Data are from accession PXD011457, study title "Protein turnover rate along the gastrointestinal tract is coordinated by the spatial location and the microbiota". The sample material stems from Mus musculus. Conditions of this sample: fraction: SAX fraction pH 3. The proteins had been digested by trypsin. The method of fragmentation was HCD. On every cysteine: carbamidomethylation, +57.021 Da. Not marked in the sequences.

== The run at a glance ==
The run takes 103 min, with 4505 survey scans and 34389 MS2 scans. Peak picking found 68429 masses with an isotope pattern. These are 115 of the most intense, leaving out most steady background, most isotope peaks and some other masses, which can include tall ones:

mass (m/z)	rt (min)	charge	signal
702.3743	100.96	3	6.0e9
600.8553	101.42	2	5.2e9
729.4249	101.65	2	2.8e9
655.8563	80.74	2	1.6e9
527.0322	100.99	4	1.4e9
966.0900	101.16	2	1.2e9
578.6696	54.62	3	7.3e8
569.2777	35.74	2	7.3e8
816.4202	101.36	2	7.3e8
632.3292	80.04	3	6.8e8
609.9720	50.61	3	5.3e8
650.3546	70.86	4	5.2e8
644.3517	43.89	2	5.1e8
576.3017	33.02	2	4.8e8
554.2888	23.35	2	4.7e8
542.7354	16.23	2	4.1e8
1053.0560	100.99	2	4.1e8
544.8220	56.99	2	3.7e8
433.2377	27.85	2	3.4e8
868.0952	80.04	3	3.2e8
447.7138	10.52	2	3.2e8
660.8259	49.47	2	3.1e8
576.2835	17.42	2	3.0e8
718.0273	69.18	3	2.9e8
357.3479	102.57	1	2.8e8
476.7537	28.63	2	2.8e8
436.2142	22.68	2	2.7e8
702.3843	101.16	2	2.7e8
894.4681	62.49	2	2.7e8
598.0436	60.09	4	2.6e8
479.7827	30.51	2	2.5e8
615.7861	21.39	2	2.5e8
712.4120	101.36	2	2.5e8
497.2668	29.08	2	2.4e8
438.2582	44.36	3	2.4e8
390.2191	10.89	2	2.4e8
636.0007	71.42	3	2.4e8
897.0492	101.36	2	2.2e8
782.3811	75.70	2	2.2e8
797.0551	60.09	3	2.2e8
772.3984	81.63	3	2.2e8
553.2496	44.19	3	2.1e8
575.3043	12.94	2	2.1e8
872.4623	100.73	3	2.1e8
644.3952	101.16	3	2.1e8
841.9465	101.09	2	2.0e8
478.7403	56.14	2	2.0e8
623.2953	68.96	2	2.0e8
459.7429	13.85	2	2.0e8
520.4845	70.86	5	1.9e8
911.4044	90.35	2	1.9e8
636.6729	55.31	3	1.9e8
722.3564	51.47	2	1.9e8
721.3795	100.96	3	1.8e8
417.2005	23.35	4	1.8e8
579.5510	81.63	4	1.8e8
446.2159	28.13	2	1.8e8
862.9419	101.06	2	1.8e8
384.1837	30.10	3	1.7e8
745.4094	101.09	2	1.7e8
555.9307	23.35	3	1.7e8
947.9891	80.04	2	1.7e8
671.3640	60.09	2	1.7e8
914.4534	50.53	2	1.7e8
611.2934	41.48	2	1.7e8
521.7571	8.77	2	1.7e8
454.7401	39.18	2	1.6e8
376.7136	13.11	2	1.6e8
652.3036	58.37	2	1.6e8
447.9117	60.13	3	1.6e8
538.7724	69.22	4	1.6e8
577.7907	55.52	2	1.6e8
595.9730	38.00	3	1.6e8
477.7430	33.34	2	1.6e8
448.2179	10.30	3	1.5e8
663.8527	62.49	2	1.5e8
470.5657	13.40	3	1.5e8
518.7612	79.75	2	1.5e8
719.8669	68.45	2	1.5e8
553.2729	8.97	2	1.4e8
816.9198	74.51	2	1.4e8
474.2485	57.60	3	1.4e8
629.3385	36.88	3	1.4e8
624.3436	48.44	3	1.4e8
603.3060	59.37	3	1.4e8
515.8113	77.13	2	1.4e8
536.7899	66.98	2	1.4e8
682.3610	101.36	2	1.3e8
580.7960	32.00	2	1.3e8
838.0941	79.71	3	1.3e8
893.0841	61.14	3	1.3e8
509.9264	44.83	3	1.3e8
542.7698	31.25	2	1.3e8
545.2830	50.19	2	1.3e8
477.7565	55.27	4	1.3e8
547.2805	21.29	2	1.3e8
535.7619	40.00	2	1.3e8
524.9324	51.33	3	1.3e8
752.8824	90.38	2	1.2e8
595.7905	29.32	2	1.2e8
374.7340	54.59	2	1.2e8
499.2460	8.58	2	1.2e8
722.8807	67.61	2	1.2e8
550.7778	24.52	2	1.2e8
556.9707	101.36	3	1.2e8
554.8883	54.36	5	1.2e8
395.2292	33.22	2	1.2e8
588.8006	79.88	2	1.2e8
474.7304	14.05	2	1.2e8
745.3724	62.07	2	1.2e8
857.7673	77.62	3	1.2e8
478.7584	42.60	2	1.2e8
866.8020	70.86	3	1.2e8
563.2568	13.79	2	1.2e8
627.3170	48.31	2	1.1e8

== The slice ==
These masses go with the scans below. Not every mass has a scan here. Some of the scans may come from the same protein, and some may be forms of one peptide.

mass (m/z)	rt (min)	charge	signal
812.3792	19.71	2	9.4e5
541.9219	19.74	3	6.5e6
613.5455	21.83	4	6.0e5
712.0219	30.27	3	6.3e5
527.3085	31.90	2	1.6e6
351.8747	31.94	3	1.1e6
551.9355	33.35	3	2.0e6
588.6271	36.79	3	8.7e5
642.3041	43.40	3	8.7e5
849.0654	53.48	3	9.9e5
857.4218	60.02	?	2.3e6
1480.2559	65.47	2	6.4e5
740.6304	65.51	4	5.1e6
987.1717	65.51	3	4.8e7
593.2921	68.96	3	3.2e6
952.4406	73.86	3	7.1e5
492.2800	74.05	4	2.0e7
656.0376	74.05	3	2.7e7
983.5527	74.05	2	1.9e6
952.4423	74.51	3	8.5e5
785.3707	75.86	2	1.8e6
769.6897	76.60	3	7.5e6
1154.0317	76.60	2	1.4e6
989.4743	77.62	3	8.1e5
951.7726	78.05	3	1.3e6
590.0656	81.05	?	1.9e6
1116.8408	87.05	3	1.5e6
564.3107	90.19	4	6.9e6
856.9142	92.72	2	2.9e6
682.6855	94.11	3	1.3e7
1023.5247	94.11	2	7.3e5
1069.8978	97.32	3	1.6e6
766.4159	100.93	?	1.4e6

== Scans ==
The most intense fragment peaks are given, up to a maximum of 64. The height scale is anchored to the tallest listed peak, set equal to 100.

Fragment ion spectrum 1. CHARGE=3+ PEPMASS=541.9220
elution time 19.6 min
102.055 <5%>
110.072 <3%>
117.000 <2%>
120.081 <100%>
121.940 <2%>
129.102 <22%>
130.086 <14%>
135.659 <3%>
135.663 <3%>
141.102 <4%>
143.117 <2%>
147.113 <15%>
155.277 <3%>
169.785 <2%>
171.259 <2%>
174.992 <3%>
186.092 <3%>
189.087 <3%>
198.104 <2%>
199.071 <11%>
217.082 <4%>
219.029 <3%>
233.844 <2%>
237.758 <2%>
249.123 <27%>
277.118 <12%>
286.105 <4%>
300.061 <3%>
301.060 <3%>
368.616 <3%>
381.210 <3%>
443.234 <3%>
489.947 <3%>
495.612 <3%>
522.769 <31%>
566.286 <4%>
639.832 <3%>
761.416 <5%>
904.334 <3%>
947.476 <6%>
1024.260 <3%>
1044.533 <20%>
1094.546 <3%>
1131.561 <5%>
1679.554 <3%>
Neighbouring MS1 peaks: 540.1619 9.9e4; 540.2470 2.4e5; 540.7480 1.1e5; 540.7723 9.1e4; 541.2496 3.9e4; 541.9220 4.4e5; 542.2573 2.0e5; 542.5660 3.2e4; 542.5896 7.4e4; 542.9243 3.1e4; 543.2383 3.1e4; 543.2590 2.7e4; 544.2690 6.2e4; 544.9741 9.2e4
Annotation: 147.113 = y1, 761.416 = y6, 381.210 = y6^2, 947.476 = y8, 1044.533 = y9, 522.769 = y9^2, 1131.561 = y10, 566.286 = y10^2, 277.118 = b2, 129.102 = y1-H2O, 130.086 = y1-NH3, 249.123 = a2, 189.087 = internal TS, 199.071 = internal DT-H2O, 217.082 = internal DT, 102.055 = E immonium, 120.081 = F immonium
Candidate: FEDTSPADERLSEK
Match probability: 90%

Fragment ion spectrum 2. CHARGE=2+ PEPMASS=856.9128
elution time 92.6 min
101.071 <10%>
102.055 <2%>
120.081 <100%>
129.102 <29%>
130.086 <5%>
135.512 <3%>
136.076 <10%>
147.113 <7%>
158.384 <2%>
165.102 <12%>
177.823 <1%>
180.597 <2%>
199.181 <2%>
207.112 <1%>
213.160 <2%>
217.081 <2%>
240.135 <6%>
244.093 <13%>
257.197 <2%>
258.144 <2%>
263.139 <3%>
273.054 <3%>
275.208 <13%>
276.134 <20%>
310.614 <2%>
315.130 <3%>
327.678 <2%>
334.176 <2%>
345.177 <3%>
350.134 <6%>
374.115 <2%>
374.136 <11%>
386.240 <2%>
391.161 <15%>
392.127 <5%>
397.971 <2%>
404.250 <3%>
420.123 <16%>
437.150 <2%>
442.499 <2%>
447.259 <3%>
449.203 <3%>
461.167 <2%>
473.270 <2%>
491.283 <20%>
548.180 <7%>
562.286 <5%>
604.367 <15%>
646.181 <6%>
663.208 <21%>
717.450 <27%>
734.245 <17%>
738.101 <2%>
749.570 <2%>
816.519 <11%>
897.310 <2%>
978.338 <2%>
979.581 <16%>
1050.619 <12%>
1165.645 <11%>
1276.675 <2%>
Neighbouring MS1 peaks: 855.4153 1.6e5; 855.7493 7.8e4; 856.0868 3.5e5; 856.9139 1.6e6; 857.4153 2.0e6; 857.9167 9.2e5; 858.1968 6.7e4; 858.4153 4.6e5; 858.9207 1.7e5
Annotation: 147.113 = y1, 275.208 = y2, 404.250 = y3, 491.283 = y4, 604.367 = y5, 717.450 = y6, 816.519 = y7, 979.581 = y8, 1050.619 = y9, 1165.645 = y10, 1276.675 = y11, 437.150 = b3, 548.180 = b4, 663.208 = b5, 734.245 = b6, 897.310 = b7, 129.102 = y1-H2O, 130.086 = y1-NH3, 257.197 = y2-H2O, 386.240 = y3-H2O, 473.270 = y4-H2O, 646.181 = b5-NH3, 213.160 = internal VL, 217.081 = internal SE, 240.135 = internal EK-H2O, 258.144 = internal EK, 263.139 = internal YV, 334.176 = internal AYV, 345.177 = internal SEK, 350.134 = internal DAY, 374.136 = internal FQ[Ammonia-loss]D, 447.259 = internal AYVL, 449.203 = internal DAYV, 461.167 = internal Q[Ammonia-loss]DAY, 102.055 = E immonium, 120.081 = F immonium, 136.076 = Y immonium
Candidate: CEFQ[Ammonia-loss]DAYVLLSEKK
Match probability: 70%

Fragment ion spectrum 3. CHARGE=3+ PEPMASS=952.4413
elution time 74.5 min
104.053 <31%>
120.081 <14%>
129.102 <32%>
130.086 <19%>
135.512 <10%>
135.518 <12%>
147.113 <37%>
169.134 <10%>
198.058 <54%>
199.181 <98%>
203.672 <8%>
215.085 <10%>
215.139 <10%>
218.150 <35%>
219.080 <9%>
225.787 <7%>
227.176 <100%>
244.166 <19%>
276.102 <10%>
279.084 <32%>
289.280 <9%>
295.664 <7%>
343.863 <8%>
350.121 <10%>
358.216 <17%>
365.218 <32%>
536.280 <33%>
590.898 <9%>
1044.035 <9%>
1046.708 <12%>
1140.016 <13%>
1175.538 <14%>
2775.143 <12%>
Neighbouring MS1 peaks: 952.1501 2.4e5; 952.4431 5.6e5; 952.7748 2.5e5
Annotation: 147.113 = y1, 218.150 = y2, 365.218 = y3, 536.280 = y5, 227.176 = b2, 358.216 = b3, 129.102 = y1-H2O, 130.086 = y1-NH3, 199.181 = a2, 215.139 = internal TL, 219.080 = internal M[Oxidation]A, 276.102 = internal M[Oxidation]AG, 279.084 = internal MM[Oxidation], 350.121 = internal MM[Oxidation]A, 104.053 = M immonium, 120.081 = F immonium
Candidate: LLMM[Oxidation]AGIDDCYTSARGCTATLGNFAK as its M+2 isotope
Match probability: 55%

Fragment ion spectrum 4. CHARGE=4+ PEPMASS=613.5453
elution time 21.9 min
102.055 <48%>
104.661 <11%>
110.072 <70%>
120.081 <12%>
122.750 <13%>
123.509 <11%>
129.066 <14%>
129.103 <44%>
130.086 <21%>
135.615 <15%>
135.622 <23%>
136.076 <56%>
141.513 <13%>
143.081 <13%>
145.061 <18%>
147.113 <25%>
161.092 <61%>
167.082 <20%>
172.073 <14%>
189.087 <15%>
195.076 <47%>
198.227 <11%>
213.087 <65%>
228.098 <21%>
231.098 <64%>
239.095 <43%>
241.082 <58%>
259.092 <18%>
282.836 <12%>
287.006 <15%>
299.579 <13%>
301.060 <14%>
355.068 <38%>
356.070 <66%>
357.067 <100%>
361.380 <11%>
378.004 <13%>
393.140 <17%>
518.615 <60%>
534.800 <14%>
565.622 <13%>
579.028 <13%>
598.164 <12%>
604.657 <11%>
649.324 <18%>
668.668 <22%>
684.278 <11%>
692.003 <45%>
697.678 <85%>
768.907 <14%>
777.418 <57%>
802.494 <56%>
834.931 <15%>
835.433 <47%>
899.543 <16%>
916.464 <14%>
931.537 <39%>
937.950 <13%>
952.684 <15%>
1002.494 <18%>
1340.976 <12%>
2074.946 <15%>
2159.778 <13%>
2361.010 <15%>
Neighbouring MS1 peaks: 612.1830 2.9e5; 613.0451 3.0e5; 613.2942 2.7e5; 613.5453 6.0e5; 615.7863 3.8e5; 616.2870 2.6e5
Annotation: 147.113 = y1, 802.494 = y6, 931.537 = y7, 534.800 = y8^2, 777.418 = y12^2, 518.615 = y12^3, 834.931 = y13^2, 916.464 = y14^2, 649.324 = y15^3, 259.092 = b2, 129.103 = y1-H2O, 130.086 = y1-NH3, 768.907 = y12-NH3^2, 241.082 = b2-H2O, 102.055 = a1, 231.098 = a2, 393.140 = internal NYD, 110.072 = H immonium, 136.076 = Y immonium, 835.433 = y13^2 isotope
Candidate: EETSGNYDSRNQHEIIRCLK as its M+2 isotope
Match probability: 90%

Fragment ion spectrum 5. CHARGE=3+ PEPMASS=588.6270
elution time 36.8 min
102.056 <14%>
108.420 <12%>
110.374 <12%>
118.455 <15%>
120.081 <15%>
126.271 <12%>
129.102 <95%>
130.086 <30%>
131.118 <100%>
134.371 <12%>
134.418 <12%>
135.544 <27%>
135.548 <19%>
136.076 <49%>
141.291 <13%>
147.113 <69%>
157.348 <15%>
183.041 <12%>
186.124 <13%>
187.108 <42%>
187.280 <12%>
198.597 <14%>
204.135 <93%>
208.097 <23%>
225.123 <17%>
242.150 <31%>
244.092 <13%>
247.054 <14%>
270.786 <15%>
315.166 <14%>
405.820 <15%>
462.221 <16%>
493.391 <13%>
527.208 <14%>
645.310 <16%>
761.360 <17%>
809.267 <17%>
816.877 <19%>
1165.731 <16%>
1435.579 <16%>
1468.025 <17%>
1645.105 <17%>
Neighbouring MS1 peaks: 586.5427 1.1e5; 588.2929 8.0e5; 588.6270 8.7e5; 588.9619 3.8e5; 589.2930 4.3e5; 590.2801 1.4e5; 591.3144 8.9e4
Annotation: no assignments
Candidate: no confident match

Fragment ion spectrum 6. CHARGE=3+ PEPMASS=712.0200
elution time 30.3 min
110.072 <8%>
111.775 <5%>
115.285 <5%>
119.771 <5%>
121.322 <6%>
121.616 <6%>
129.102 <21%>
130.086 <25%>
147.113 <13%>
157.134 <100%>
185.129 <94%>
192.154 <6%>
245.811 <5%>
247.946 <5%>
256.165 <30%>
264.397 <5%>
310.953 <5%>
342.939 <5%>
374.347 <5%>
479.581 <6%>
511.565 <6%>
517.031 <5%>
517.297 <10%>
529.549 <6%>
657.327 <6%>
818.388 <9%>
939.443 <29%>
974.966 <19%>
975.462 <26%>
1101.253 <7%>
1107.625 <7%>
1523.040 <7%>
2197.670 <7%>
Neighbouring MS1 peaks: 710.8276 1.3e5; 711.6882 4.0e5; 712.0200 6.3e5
Annotation: 147.113 = y1, 517.297 = y4, 818.388 = y13^2, 939.443 = y15^2, 974.966 = y16^2, 185.129 = b2, 256.165 = b3, 129.102 = y1-H2O, 130.086 = y1-NH3, 157.134 = a2, 975.462 = y16^2 isotope
Candidate: ALALECERVKEDSDEQIK as its M+1 isotope
Match probability: 90%

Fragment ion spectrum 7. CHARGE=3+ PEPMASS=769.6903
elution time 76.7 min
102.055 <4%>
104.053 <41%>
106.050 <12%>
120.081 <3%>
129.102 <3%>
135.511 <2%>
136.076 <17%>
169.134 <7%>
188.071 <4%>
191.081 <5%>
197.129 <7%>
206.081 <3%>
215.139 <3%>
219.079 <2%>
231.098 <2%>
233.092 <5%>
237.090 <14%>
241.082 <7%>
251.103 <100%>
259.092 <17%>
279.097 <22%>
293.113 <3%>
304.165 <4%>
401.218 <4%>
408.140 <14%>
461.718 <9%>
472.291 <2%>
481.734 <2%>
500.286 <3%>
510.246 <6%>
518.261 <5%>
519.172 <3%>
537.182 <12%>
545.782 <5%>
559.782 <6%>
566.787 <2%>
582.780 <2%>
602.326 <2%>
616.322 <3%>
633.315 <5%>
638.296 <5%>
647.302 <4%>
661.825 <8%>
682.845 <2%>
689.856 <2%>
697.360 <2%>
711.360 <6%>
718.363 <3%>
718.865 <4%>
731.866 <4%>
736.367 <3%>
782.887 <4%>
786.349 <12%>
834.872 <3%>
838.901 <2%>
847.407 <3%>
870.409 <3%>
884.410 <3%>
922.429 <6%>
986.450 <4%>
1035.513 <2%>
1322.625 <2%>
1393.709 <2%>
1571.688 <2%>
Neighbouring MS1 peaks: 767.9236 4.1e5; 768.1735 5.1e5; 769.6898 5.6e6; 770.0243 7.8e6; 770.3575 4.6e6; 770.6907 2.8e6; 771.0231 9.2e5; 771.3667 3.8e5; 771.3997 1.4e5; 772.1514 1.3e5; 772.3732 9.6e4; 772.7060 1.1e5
Annotation: 106.050 = y1, 237.090 = y2, 736.367 = y7, 279.097 = b2, 408.140 = b3, 537.182 = b4, 1571.688 = b13, 786.349 = b13^2, 834.872 = b14^2, 884.410 = b15^2, 986.450 = b17^2, 219.079 = y2-H2O, 718.363 = y7-H2O, 519.172 = b4-H2O, 251.103 = a2, 169.134 = internal PV-CO, 197.129 = internal PV, 231.098 = internal EE-CO, 241.082 = internal EE-H2O, 259.092 = internal EE, 293.113 = internal YE, 304.165 = internal VFG, 401.218 = internal PVFG, 500.286 = internal PVFGV, 102.055 = E immonium, 104.053 = M immonium, 120.081 = F immonium, 136.076 = Y immonium
Candidate: DYEEIGPSICRHNPVFGVMS
Match probability: 90%

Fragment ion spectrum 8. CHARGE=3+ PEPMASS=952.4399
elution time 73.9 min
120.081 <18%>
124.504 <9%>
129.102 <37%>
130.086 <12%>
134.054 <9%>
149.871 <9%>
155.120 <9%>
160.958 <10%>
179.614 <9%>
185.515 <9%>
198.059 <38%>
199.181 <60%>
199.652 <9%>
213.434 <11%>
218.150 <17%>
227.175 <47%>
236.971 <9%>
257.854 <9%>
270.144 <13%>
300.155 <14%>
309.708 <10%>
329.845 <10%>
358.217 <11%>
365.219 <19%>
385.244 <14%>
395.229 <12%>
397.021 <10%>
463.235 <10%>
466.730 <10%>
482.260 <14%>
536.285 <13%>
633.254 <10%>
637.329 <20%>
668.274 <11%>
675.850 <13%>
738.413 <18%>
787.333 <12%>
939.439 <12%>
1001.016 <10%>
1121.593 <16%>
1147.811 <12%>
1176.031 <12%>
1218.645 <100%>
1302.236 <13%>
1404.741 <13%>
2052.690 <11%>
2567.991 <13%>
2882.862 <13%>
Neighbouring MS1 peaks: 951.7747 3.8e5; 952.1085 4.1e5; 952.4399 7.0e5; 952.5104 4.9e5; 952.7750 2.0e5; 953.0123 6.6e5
Annotation: 218.150 = y2, 365.219 = y3, 536.285 = y5, 939.439 = y17^2, 227.175 = b2, 358.217 = b3, 129.102 = y1-H2O, 130.086 = y1-NH3, 199.181 = a2, 120.081 = F immonium
Candidate: LLMM[Oxidation]AGIDDCYTSARGCTATLGNFAK as its M+2 isotope
Match probability: 55%

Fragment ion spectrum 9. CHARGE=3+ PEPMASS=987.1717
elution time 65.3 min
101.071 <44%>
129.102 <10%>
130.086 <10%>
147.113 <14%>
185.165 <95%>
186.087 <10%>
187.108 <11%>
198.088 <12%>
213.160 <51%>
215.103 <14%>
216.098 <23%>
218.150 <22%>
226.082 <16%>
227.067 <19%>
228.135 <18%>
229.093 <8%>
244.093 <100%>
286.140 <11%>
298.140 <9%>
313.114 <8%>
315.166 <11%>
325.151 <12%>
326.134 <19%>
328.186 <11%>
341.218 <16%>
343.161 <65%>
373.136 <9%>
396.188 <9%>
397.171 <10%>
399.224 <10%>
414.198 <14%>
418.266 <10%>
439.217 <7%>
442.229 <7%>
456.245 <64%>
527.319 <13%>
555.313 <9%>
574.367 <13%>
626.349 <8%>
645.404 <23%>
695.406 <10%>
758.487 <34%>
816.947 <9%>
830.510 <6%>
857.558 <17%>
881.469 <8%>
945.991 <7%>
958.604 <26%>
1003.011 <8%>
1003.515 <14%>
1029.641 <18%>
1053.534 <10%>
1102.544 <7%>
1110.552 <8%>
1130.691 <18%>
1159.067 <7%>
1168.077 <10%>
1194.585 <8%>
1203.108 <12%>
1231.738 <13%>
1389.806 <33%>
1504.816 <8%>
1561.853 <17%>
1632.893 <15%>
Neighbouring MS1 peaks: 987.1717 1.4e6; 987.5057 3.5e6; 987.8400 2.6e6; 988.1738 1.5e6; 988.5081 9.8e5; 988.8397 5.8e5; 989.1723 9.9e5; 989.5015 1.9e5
Annotation: 147.113 = y1, 218.150 = y2, 418.266 = y4, 574.367 = y5, 645.404 = y6, 758.487 = y7, 857.558 = y8, 958.604 = y9, 1029.641 = y10, 1130.691 = y11, 1231.738 = y12, 1389.806 = y14, 695.406 = y14^2, 1561.853 = y16, 1632.893 = y17, 816.947 = y17^2, 881.469 = y18^2, 945.991 = y19^2, 1003.011 = y20^2, 1053.534 = y21^2, 1110.552 = y22^2, 1203.108 = y24^2, 213.160 = b2, 341.218 = b3, 456.245 = b4, 555.313 = b5, 626.349 = b6, 129.102 = y1-H2O, 130.086 = y1-NH3, 1159.067 = y23-NH3^2, 1194.585 = y24-NH3^2, 439.217 = b4-NH3, 185.165 = a2, 527.319 = a5, 186.087 = internal AN, 187.108 = internal DV-CO, 198.088 = internal NT-H2O, 215.103 = internal DV, 216.098 = internal NT, 228.135 = internal VQ, 229.093 = internal NN, 244.093 = internal QD, 286.140 = internal DVA, 343.161 = internal VQD, 373.136 = internal NEE, 414.198 = internal QDVA, 442.229 = internal VQDV, 101.071 = Q immonium, 1003.515 = y20^2 isotope
Candidate: LVQDVANNTNEEAGDGTTTATVLARSIAK
Match probability: 99%

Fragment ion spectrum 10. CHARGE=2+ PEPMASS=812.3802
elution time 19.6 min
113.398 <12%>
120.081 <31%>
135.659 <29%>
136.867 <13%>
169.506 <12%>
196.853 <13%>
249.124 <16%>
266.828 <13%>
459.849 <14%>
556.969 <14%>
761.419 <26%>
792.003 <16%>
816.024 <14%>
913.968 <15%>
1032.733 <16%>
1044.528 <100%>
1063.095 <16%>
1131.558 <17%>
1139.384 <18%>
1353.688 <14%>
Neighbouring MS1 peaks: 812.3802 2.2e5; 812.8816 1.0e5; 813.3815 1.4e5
Same neutral mass as scan 1, at another charge and at about the same time. Shared peaks include that scan's y6, y9 and y10.
Annotation: 761.419 = y6, 1044.528 = y9, 1131.558 = y10, 249.124 = a2, 120.081 = F immonium
Candidate: FEDTSPADERLSEK
Match probability: 60%

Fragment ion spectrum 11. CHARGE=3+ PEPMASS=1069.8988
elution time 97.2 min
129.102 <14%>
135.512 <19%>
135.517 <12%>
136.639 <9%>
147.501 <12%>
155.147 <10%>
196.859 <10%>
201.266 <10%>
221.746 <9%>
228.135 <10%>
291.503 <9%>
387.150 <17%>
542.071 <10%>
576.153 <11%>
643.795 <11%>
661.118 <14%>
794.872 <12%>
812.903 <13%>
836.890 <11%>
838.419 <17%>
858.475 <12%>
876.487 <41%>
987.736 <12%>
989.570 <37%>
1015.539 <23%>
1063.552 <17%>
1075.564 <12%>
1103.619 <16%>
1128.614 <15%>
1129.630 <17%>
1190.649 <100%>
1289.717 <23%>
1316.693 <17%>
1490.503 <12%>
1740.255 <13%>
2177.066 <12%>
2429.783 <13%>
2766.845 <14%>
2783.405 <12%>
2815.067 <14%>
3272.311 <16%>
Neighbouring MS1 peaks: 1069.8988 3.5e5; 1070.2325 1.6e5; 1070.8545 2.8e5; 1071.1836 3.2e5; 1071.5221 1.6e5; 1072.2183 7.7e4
Annotation: 876.487 = y9, 989.570 = y10, 1103.619 = y11, 1190.649 = y12, 1289.717 = y13, 1015.539 = b10, 1128.614 = b11, 1316.693 = b13, 129.102 = y1-H2O, 858.475 = y9-H2O, 1063.552 = precursor-NH3^3, 228.135 = internal NL, 387.150 = internal QEE
Candidate: KGTITIQDTGIGMTQEELVSNLGTIARSGSK as its M+2 isotope
Match probability: 90%

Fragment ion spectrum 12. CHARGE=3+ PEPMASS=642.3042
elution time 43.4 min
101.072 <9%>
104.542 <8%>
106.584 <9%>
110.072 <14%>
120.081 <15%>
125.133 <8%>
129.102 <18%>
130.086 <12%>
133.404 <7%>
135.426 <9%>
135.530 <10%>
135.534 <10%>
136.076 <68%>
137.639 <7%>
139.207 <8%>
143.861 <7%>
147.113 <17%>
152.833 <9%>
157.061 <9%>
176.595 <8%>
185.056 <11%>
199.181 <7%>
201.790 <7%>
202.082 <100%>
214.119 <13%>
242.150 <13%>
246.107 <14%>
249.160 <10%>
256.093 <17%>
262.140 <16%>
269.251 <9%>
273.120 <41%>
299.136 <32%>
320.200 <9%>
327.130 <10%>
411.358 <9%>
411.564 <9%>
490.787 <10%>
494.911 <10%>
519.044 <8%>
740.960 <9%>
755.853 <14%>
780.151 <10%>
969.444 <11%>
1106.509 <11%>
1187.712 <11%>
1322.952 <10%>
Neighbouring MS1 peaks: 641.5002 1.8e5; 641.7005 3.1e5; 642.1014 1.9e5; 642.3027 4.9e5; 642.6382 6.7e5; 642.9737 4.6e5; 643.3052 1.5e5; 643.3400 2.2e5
Annotation: 147.113 = y1, 262.140 = y2, 969.444 = y7, 1106.509 = y8, 755.853 = y11^2, 202.082 = b2, 273.120 = b3, 129.102 = y1-H2O, 130.086 = y1-NH3, 185.056 = b2-NH3, 256.093 = b3-NH3, 327.130 = b4-NH3, 214.119 = internal AAA, 242.150 = internal LQ, 101.072 = Q immonium, 110.072 = H immonium, 136.076 = Y immonium
Candidate: SNAAAYLQHLCYRN[Deamidated]DK
Match probability: 75%
Alternative assignments: SNAAAYLQHLCYR[Deamidated]NDK (prob. 15%)
The site of the modification is ambiguous.

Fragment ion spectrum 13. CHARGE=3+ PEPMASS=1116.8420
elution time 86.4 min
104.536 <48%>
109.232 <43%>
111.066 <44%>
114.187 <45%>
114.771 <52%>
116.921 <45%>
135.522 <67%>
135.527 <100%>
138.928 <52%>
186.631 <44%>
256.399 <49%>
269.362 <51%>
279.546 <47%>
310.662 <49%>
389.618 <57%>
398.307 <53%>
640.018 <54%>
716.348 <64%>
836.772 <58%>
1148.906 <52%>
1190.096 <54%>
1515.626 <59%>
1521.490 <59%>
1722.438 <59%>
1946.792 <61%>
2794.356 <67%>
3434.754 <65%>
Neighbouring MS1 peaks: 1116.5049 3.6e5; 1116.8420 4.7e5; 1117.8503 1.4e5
Annotation: no assignments
Candidate: unknown

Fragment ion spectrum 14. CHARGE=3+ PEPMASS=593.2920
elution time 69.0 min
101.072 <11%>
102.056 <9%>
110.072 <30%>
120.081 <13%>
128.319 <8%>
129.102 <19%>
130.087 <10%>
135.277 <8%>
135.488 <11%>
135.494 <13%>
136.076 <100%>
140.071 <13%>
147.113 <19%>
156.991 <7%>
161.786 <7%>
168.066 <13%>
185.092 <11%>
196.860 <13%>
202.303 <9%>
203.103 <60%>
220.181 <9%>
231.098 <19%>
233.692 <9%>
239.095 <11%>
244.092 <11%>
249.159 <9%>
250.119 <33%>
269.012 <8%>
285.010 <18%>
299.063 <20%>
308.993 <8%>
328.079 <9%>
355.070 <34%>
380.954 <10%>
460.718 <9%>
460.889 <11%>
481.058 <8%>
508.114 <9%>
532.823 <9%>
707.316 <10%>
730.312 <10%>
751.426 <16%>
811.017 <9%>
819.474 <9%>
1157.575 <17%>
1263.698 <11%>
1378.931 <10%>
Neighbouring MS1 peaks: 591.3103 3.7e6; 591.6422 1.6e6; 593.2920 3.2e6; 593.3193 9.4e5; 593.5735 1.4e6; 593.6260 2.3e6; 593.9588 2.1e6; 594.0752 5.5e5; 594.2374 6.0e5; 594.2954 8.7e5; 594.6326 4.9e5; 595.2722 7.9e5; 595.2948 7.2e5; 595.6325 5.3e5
Annotation: 147.113 = y1, 751.426 = y6, 1157.575 = y10, 231.098 = b2, 129.102 = y1-H2O, 130.087 = y1-NH3, 203.103 = a2, 244.092 = internal GGE, 102.056 = E immonium, 120.081 = F immonium, 136.076 = Y immonium
Candidate: TENYLGGEYFARMVK
Match probability: 90%

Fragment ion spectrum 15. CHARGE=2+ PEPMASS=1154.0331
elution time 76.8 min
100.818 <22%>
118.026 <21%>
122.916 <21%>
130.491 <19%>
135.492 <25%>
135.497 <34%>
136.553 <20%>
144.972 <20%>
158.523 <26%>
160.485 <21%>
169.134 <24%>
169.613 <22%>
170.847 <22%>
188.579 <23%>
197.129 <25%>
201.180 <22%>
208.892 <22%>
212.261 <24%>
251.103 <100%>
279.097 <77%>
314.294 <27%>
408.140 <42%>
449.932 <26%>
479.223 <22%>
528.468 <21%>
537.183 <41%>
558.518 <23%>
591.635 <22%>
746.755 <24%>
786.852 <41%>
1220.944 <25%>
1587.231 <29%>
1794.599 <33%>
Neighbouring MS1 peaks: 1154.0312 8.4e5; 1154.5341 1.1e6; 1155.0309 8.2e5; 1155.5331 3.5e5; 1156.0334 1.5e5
Same neutral mass as scan 7, at another charge and at about the same time. The peaks in common include scan 7's b2, b3 and b4.
Annotation: 279.097 = b2, 408.140 = b3, 537.183 = b4, 251.103 = a2
Candidate: DYEEIGPSICRHNPVFGVMS
Match probability: 60%

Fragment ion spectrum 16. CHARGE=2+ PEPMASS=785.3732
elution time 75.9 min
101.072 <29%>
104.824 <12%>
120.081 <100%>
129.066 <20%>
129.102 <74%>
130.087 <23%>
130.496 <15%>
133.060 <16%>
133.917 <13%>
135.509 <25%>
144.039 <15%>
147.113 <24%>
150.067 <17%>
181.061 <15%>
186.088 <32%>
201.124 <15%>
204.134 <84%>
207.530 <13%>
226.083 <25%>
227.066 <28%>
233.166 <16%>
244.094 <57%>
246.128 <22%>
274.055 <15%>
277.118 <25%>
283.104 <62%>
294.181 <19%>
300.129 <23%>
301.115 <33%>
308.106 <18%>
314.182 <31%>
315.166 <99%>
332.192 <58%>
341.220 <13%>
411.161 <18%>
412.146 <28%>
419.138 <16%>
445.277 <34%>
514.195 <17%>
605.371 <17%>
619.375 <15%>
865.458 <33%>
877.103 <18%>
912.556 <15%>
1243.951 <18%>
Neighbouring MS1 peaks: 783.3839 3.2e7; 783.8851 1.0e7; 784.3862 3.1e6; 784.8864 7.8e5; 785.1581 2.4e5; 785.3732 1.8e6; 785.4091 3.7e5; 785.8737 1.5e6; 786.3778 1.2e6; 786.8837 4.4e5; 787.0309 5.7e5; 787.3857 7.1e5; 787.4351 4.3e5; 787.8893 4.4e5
Annotation: 147.113 = y1, 204.134 = y2, 332.192 = y3, 445.277 = y4, 865.458 = y7, 244.094 = b2, 301.115 = b3, 129.102 = y1-H2O, 130.087 = y1-NH3, 314.182 = y3-H2O, 315.166 = y3-NH3, 226.083 = b2-H2O, 227.066 = b2-NH3, 283.104 = b3-H2O, 411.161 = b4-H2O, 412.146 = b4-NH3, 101.072 = a1, 186.088 = internal GQ, 277.118 = internal FE, 308.106 = internal FC, 120.081 = F immonium
Candidate: QDGQFEFCLLQGK
Match probability: 99%

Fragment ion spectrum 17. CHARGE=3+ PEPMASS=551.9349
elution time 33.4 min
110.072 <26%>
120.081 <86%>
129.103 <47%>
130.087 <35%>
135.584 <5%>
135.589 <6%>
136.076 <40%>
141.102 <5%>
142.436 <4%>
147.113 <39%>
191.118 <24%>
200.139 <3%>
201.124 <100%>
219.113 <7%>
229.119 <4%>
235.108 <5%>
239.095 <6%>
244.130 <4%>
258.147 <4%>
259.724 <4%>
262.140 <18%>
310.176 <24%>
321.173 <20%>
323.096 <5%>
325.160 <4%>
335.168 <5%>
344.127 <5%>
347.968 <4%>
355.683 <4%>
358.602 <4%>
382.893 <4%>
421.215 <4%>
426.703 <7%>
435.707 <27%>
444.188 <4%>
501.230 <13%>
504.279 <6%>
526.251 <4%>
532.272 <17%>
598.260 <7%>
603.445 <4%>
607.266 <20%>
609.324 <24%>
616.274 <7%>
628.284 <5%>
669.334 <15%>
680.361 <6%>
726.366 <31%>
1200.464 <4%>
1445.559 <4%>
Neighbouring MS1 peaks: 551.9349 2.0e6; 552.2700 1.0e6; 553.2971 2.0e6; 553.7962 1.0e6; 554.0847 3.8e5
Annotation: 147.113 = y1, 310.176 = y2, 201.124 = b3^2, 532.272 = b4, 669.334 = b5, 335.168 = b5^2, 435.707 = b7^2, 501.230 = b8^2, 616.274 = b10^2, 129.103 = y1-H2O, 130.087 = y1-NH3, 426.703 = b7-H2O^2, 607.266 = b10-H2O^2, 504.279 = a4, 110.072 = H immonium, 136.076 = Y immonium
Candidate: LRMMHSNMETLYK
Match probability: 99%

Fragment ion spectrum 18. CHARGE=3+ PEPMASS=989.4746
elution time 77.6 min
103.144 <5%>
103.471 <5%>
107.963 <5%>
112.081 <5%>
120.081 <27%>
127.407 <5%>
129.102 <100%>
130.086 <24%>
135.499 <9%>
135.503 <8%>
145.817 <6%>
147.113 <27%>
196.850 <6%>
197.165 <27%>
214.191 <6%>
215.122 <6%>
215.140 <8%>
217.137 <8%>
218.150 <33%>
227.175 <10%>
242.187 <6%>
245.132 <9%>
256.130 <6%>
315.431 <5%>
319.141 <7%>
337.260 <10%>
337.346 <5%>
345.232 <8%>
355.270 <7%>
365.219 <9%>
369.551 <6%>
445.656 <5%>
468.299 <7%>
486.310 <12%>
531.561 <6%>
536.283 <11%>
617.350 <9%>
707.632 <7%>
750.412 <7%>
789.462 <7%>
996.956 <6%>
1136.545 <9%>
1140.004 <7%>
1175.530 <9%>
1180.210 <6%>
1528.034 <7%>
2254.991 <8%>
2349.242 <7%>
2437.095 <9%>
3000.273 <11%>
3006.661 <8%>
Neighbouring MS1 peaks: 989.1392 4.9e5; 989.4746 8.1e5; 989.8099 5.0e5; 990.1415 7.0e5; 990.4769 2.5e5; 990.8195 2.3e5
Annotation: 147.113 = y1, 218.150 = y2, 365.219 = y3, 536.283 = y5, 750.412 = y7, 996.956 = y18^2, 242.187 = b2, 355.270 = b3, 486.310 = b4, 617.350 = b5, 129.102 = y1-H2O, 130.086 = y1-NH3, 337.260 = b3-H2O, 468.299 = b4-H2O, 214.191 = a2, 319.141 = internal GNF, 120.081 = F immonium
Candidate: KLLMMAGIDDCYTSARGCTATLGNFAK as its M+1 isotope
Match probability: 90%

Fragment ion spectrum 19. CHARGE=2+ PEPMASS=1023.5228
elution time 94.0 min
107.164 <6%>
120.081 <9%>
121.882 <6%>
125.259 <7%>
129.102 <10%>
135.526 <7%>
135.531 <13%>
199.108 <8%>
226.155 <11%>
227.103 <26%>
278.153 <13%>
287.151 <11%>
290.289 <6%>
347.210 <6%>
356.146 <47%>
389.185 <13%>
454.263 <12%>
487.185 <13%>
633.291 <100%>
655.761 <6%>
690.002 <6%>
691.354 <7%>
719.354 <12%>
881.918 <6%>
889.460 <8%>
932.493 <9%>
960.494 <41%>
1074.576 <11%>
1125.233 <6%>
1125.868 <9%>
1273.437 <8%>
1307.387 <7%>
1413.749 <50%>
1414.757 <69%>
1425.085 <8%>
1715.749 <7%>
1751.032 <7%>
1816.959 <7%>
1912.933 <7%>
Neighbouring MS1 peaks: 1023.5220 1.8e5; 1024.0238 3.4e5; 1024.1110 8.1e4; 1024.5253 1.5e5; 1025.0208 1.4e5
Annotation: 278.153 = y2, 633.291 = y5, 719.354 = b5, 889.460 = b7, 960.494 = b8, 1413.749 = b12, 129.102 = y1-H2O, 389.185 = y3-H2O, 691.354 = a5, 356.146 = internal PEE, 454.263 = internal PKLD, 487.185 = internal PEEM, 120.081 = F immonium, 1414.757 = b12 isotope
Candidate: [Acetyl]-MFRIEGLAPKLDPEEMK
Match probability: 90%

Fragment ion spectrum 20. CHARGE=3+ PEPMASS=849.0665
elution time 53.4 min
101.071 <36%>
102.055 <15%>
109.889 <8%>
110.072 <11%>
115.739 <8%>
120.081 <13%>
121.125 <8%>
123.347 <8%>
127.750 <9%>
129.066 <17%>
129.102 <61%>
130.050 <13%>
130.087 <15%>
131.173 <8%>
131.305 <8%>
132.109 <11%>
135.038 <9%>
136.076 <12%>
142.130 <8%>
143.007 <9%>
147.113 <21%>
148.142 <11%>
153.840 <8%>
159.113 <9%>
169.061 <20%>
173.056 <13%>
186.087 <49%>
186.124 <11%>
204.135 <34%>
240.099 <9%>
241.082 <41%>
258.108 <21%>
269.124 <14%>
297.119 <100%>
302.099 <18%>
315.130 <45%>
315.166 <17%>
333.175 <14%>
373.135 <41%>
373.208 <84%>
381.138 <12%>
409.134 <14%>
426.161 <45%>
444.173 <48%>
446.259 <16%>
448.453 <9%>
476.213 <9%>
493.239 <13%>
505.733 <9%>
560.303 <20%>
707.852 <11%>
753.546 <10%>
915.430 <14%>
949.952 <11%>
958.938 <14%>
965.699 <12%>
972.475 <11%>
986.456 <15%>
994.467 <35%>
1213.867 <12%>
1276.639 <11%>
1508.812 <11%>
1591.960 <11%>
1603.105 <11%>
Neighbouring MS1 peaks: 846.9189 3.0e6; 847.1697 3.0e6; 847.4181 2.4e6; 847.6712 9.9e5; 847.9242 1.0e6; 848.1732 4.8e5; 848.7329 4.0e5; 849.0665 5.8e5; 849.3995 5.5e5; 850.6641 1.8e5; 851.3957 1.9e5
Annotation: 147.113 = y1, 204.135 = y2, 333.175 = y3, 446.259 = y4, 560.303 = y5, 1276.639 = y10, 915.430 = y15^2, 958.938 = y16^2, 994.467 = y17^2, 315.130 = b3, 444.173 = b4, 129.102 = y1-H2O, 130.087 = y1-NH3, 186.124 = y2-H2O, 315.166 = y3-H2O, 949.952 = y16-H2O^2, 169.061 = b2-H2O, 297.119 = b3-H2O, 426.161 = b4-H2O, 102.055 = a1, 186.087 = internal GQ, 240.099 = internal QE-H2O, 258.108 = internal QE, 101.071 = Q immonium, 110.072 = H immonium
Candidate: EGQELASVSDDHTCRIWNLEGK as its M+1 isotope
Match probability: 99%

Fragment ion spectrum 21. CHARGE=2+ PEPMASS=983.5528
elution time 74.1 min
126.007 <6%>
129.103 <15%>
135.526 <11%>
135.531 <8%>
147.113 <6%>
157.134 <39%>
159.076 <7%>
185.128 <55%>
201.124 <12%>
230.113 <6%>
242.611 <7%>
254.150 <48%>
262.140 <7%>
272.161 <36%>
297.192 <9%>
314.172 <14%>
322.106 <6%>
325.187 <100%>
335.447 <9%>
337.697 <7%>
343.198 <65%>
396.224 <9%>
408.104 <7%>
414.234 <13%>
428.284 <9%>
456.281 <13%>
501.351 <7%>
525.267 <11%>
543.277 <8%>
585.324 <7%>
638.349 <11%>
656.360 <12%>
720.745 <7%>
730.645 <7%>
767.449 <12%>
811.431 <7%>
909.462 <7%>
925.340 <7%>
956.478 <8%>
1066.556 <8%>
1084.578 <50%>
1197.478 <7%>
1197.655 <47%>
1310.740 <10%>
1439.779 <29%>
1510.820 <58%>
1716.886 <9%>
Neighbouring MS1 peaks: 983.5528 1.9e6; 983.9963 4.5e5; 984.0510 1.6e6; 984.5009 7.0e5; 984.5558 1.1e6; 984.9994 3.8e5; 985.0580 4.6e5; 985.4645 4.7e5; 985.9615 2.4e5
Annotation: 147.113 = y1, 501.351 = y4, 767.449 = y6, 1084.578 = y9, 1197.655 = y10, 1310.740 = y11, 1439.779 = y12, 1510.820 = y13, 185.128 = b2, 272.161 = b3, 343.198 = b4, 456.281 = b5, 656.360 = b7, 811.431 = b15^2, 129.103 = y1-H2O, 1066.556 = y9-H2O, 254.150 = b3-H2O, 325.187 = b4-H2O, 638.349 = b7-H2O, 157.134 = a2, 428.284 = a5, 159.076 = internal SA, 201.124 = internal LS, 314.172 = internal IAE
Candidate: ALSAIAELLTSEHERVVK
Match probability: 99%

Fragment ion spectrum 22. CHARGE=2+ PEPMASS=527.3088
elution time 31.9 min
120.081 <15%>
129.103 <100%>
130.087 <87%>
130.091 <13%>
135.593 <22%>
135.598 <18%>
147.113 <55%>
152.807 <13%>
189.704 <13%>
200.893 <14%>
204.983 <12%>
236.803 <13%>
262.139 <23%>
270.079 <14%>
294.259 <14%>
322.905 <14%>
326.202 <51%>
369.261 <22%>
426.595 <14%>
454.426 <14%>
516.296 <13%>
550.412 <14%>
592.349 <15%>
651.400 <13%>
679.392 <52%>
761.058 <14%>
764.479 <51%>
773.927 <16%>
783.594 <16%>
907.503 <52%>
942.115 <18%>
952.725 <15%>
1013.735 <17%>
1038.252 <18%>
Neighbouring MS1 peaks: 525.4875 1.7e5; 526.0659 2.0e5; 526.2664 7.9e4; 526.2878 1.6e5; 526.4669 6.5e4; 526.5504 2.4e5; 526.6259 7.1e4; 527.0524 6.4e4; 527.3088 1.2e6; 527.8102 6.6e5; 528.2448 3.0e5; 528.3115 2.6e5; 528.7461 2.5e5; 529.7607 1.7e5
Annotation: 147.113 = y1, 262.139 = y2, 369.261 = b3, 679.392 = b5, 907.503 = b7, 129.103 = y1-H2O, 130.087 = y1-NH3, 651.400 = a5, 120.081 = F immonium
Candidate: LVRYFLDK
Match probability: 95%

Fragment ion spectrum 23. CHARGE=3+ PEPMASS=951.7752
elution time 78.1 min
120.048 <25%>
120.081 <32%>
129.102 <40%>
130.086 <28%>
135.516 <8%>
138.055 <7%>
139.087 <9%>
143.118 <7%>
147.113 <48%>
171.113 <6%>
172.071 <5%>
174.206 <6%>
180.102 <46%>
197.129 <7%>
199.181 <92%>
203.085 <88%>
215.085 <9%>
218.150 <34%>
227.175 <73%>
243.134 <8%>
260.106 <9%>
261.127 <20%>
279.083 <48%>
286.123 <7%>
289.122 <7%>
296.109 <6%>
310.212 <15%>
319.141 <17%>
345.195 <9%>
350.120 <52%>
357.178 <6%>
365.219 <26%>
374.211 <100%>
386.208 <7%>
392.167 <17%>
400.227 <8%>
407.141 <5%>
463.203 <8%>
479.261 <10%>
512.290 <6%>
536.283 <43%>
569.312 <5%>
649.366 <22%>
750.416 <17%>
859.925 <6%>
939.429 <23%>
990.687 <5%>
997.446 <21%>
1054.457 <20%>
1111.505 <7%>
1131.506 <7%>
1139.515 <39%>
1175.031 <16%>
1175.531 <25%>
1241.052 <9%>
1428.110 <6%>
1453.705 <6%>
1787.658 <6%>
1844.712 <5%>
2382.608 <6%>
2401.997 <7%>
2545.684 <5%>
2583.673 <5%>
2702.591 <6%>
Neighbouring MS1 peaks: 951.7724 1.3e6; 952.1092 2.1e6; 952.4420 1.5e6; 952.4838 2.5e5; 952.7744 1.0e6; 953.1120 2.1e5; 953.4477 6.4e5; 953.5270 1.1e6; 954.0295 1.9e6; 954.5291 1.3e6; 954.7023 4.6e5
Annotation: 147.113 = y1, 218.150 = y2, 365.219 = y3, 479.261 = y4, 536.283 = y5, 649.366 = y6, 750.416 = y7, 939.429 = y17^2, 1054.457 = y19^2, 1139.515 = y21^2, 1175.031 = y22^2, 227.175 = b2, 374.211 = b3, 129.102 = y1-H2O, 130.086 = y1-NH3, 310.212 = b3-CH4SO, 512.290 = b5-CH4SO, 569.312 = b6-CH4SO, 199.181 = a2, 143.118 = internal GI-CO, 171.113 = internal GI, 172.071 = internal GN, 203.085 = internal MA, 260.106 = internal MAG, 261.127 = internal LM[Oxidation], 279.083 = internal M[Oxidation]M, 319.141 = internal GNF, 350.120 = internal M[Oxidation]MA, 357.178 = internal AGID, 392.167 = internal LM[Oxidation]M, 407.141 = internal M[Oxidation]MAG, 463.203 = internal LM[Oxidation]MA, 120.081 = F immonium, 1175.531 = y22^2 isotope
Candidate: LLM[Oxidation]MAGIDDCYTSARGCTATLGNFAK
Match probability: 95%

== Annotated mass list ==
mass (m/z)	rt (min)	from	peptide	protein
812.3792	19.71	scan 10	FEDTSPADERLSEK (uncertain)	Trap1, if the peptide is right
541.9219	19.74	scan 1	FEDTSPADERLSEK	Trap1
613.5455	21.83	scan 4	EETSGNYDSRNQHEIIRCLK as its M+2 isotope	Diaph1
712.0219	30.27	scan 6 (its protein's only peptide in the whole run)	ALALECERVKEDSDEQIK as its M+1 isotope	Uaca (rests on one peptide)
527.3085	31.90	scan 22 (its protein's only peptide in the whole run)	LVRYFLDK	Bckdk (rests on one peptide)
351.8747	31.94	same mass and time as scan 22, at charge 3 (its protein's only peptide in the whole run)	LVRYFLDK	Bckdk (rests on one peptide)
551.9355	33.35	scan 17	LRMMHSNMETLYK	Diaph1
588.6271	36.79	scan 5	unknown	-
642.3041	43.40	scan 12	SNAAAYLQHLCYRN[Deamidated]DK (site uncertain)	Ctnnd1
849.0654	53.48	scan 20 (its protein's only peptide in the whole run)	EGQELASVSDDHTCRIWNLEGK as its M+1 isotope	Nup37 (rests on one peptide)
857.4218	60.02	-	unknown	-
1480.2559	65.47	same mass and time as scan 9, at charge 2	LVQDVANNTNEEAGDGTTTATVLARSIAK	Hspd1
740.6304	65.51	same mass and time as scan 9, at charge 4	LVQDVANNTNEEAGDGTTTATVLARSIAK	Hspd1
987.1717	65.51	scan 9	LVQDVANNTNEEAGDGTTTATVLARSIAK	Hspd1
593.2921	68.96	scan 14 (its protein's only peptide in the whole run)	TENYLGGEYFARMVK	Ampd3 (rests on one peptide)
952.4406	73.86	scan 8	LLMM[Oxidation]AGIDDCYTSARGCTATLGNFAK as its M+2 isotope (uncertain)	Rps2, if the peptide is right
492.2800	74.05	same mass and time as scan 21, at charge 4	ALSAIAELLTSEHERVVK	Ctnnd1
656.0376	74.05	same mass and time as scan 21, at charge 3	ALSAIAELLTSEHERVVK	Ctnnd1
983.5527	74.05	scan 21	ALSAIAELLTSEHERVVK	Ctnnd1
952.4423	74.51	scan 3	LLMM[Oxidation]AGIDDCYTSARGCTATLGNFAK as its M+2 isotope (uncertain)	Rps2, if the peptide is right
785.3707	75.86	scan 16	QDGQFEFCLLQGK	Gsdme
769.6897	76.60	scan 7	DYEEIGPSICRHNPVFGVMS	Actr3
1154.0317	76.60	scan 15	DYEEIGPSICRHNPVFGVMS (uncertain)	Actr3, if the peptide is right
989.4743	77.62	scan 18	KLLMMAGIDDCYTSARGCTATLGNFAK as its M+1 isotope	Rps2
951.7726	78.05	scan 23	LLM[Oxidation]MAGIDDCYTSARGCTATLGNFAK	Rps2
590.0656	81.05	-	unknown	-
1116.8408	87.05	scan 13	unknown	-
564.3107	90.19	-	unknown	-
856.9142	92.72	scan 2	CEFQ[Ammonia-loss]DAYVLLSEKK (uncertain)	Hspd1, if the peptide is right
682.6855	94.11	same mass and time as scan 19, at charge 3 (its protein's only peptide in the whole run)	[Acetyl]-MFRIEGLAPKLDPEEMK	Tomm5 (rests on one peptide)
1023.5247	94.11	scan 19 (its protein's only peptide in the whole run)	[Acetyl]-MFRIEGLAPKLDPEEMK	Tomm5 (rests on one peptide)
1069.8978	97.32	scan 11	KGTITIQDTGIGMTQEELVSNLGTIARSGSK as its M+2 isotope	Trap1
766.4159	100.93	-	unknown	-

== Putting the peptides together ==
- Scans 1 and 11: 2 peptides of Heat shock protein 75 kDa, mitochondrial (Trap1, Q9CQN1). These scans cover residues 153-183 and 566-579 of its 706 residues. Scan 10 may belong here too.
- Scans 4 and 17: 2 peptides of Protein diaphanous homolog 1 (Diaph1, O08808). These scans cover residues 194-213 and 1087-1099 of its 1255 residues.
- Scans 12 and 21: 2 peptides of Catenin delta-1 (Ctnnd1, P30999). These scans cover residues 384-399 and 711-728 of its 938 residues.
- Scans 18 and 23: 2 peptides of Small ribosomal subunit protein uS5 (Rps2, P25444). These scans cover residues 212-238 of its 293 residues. Scans 3 and 8 may belong here too.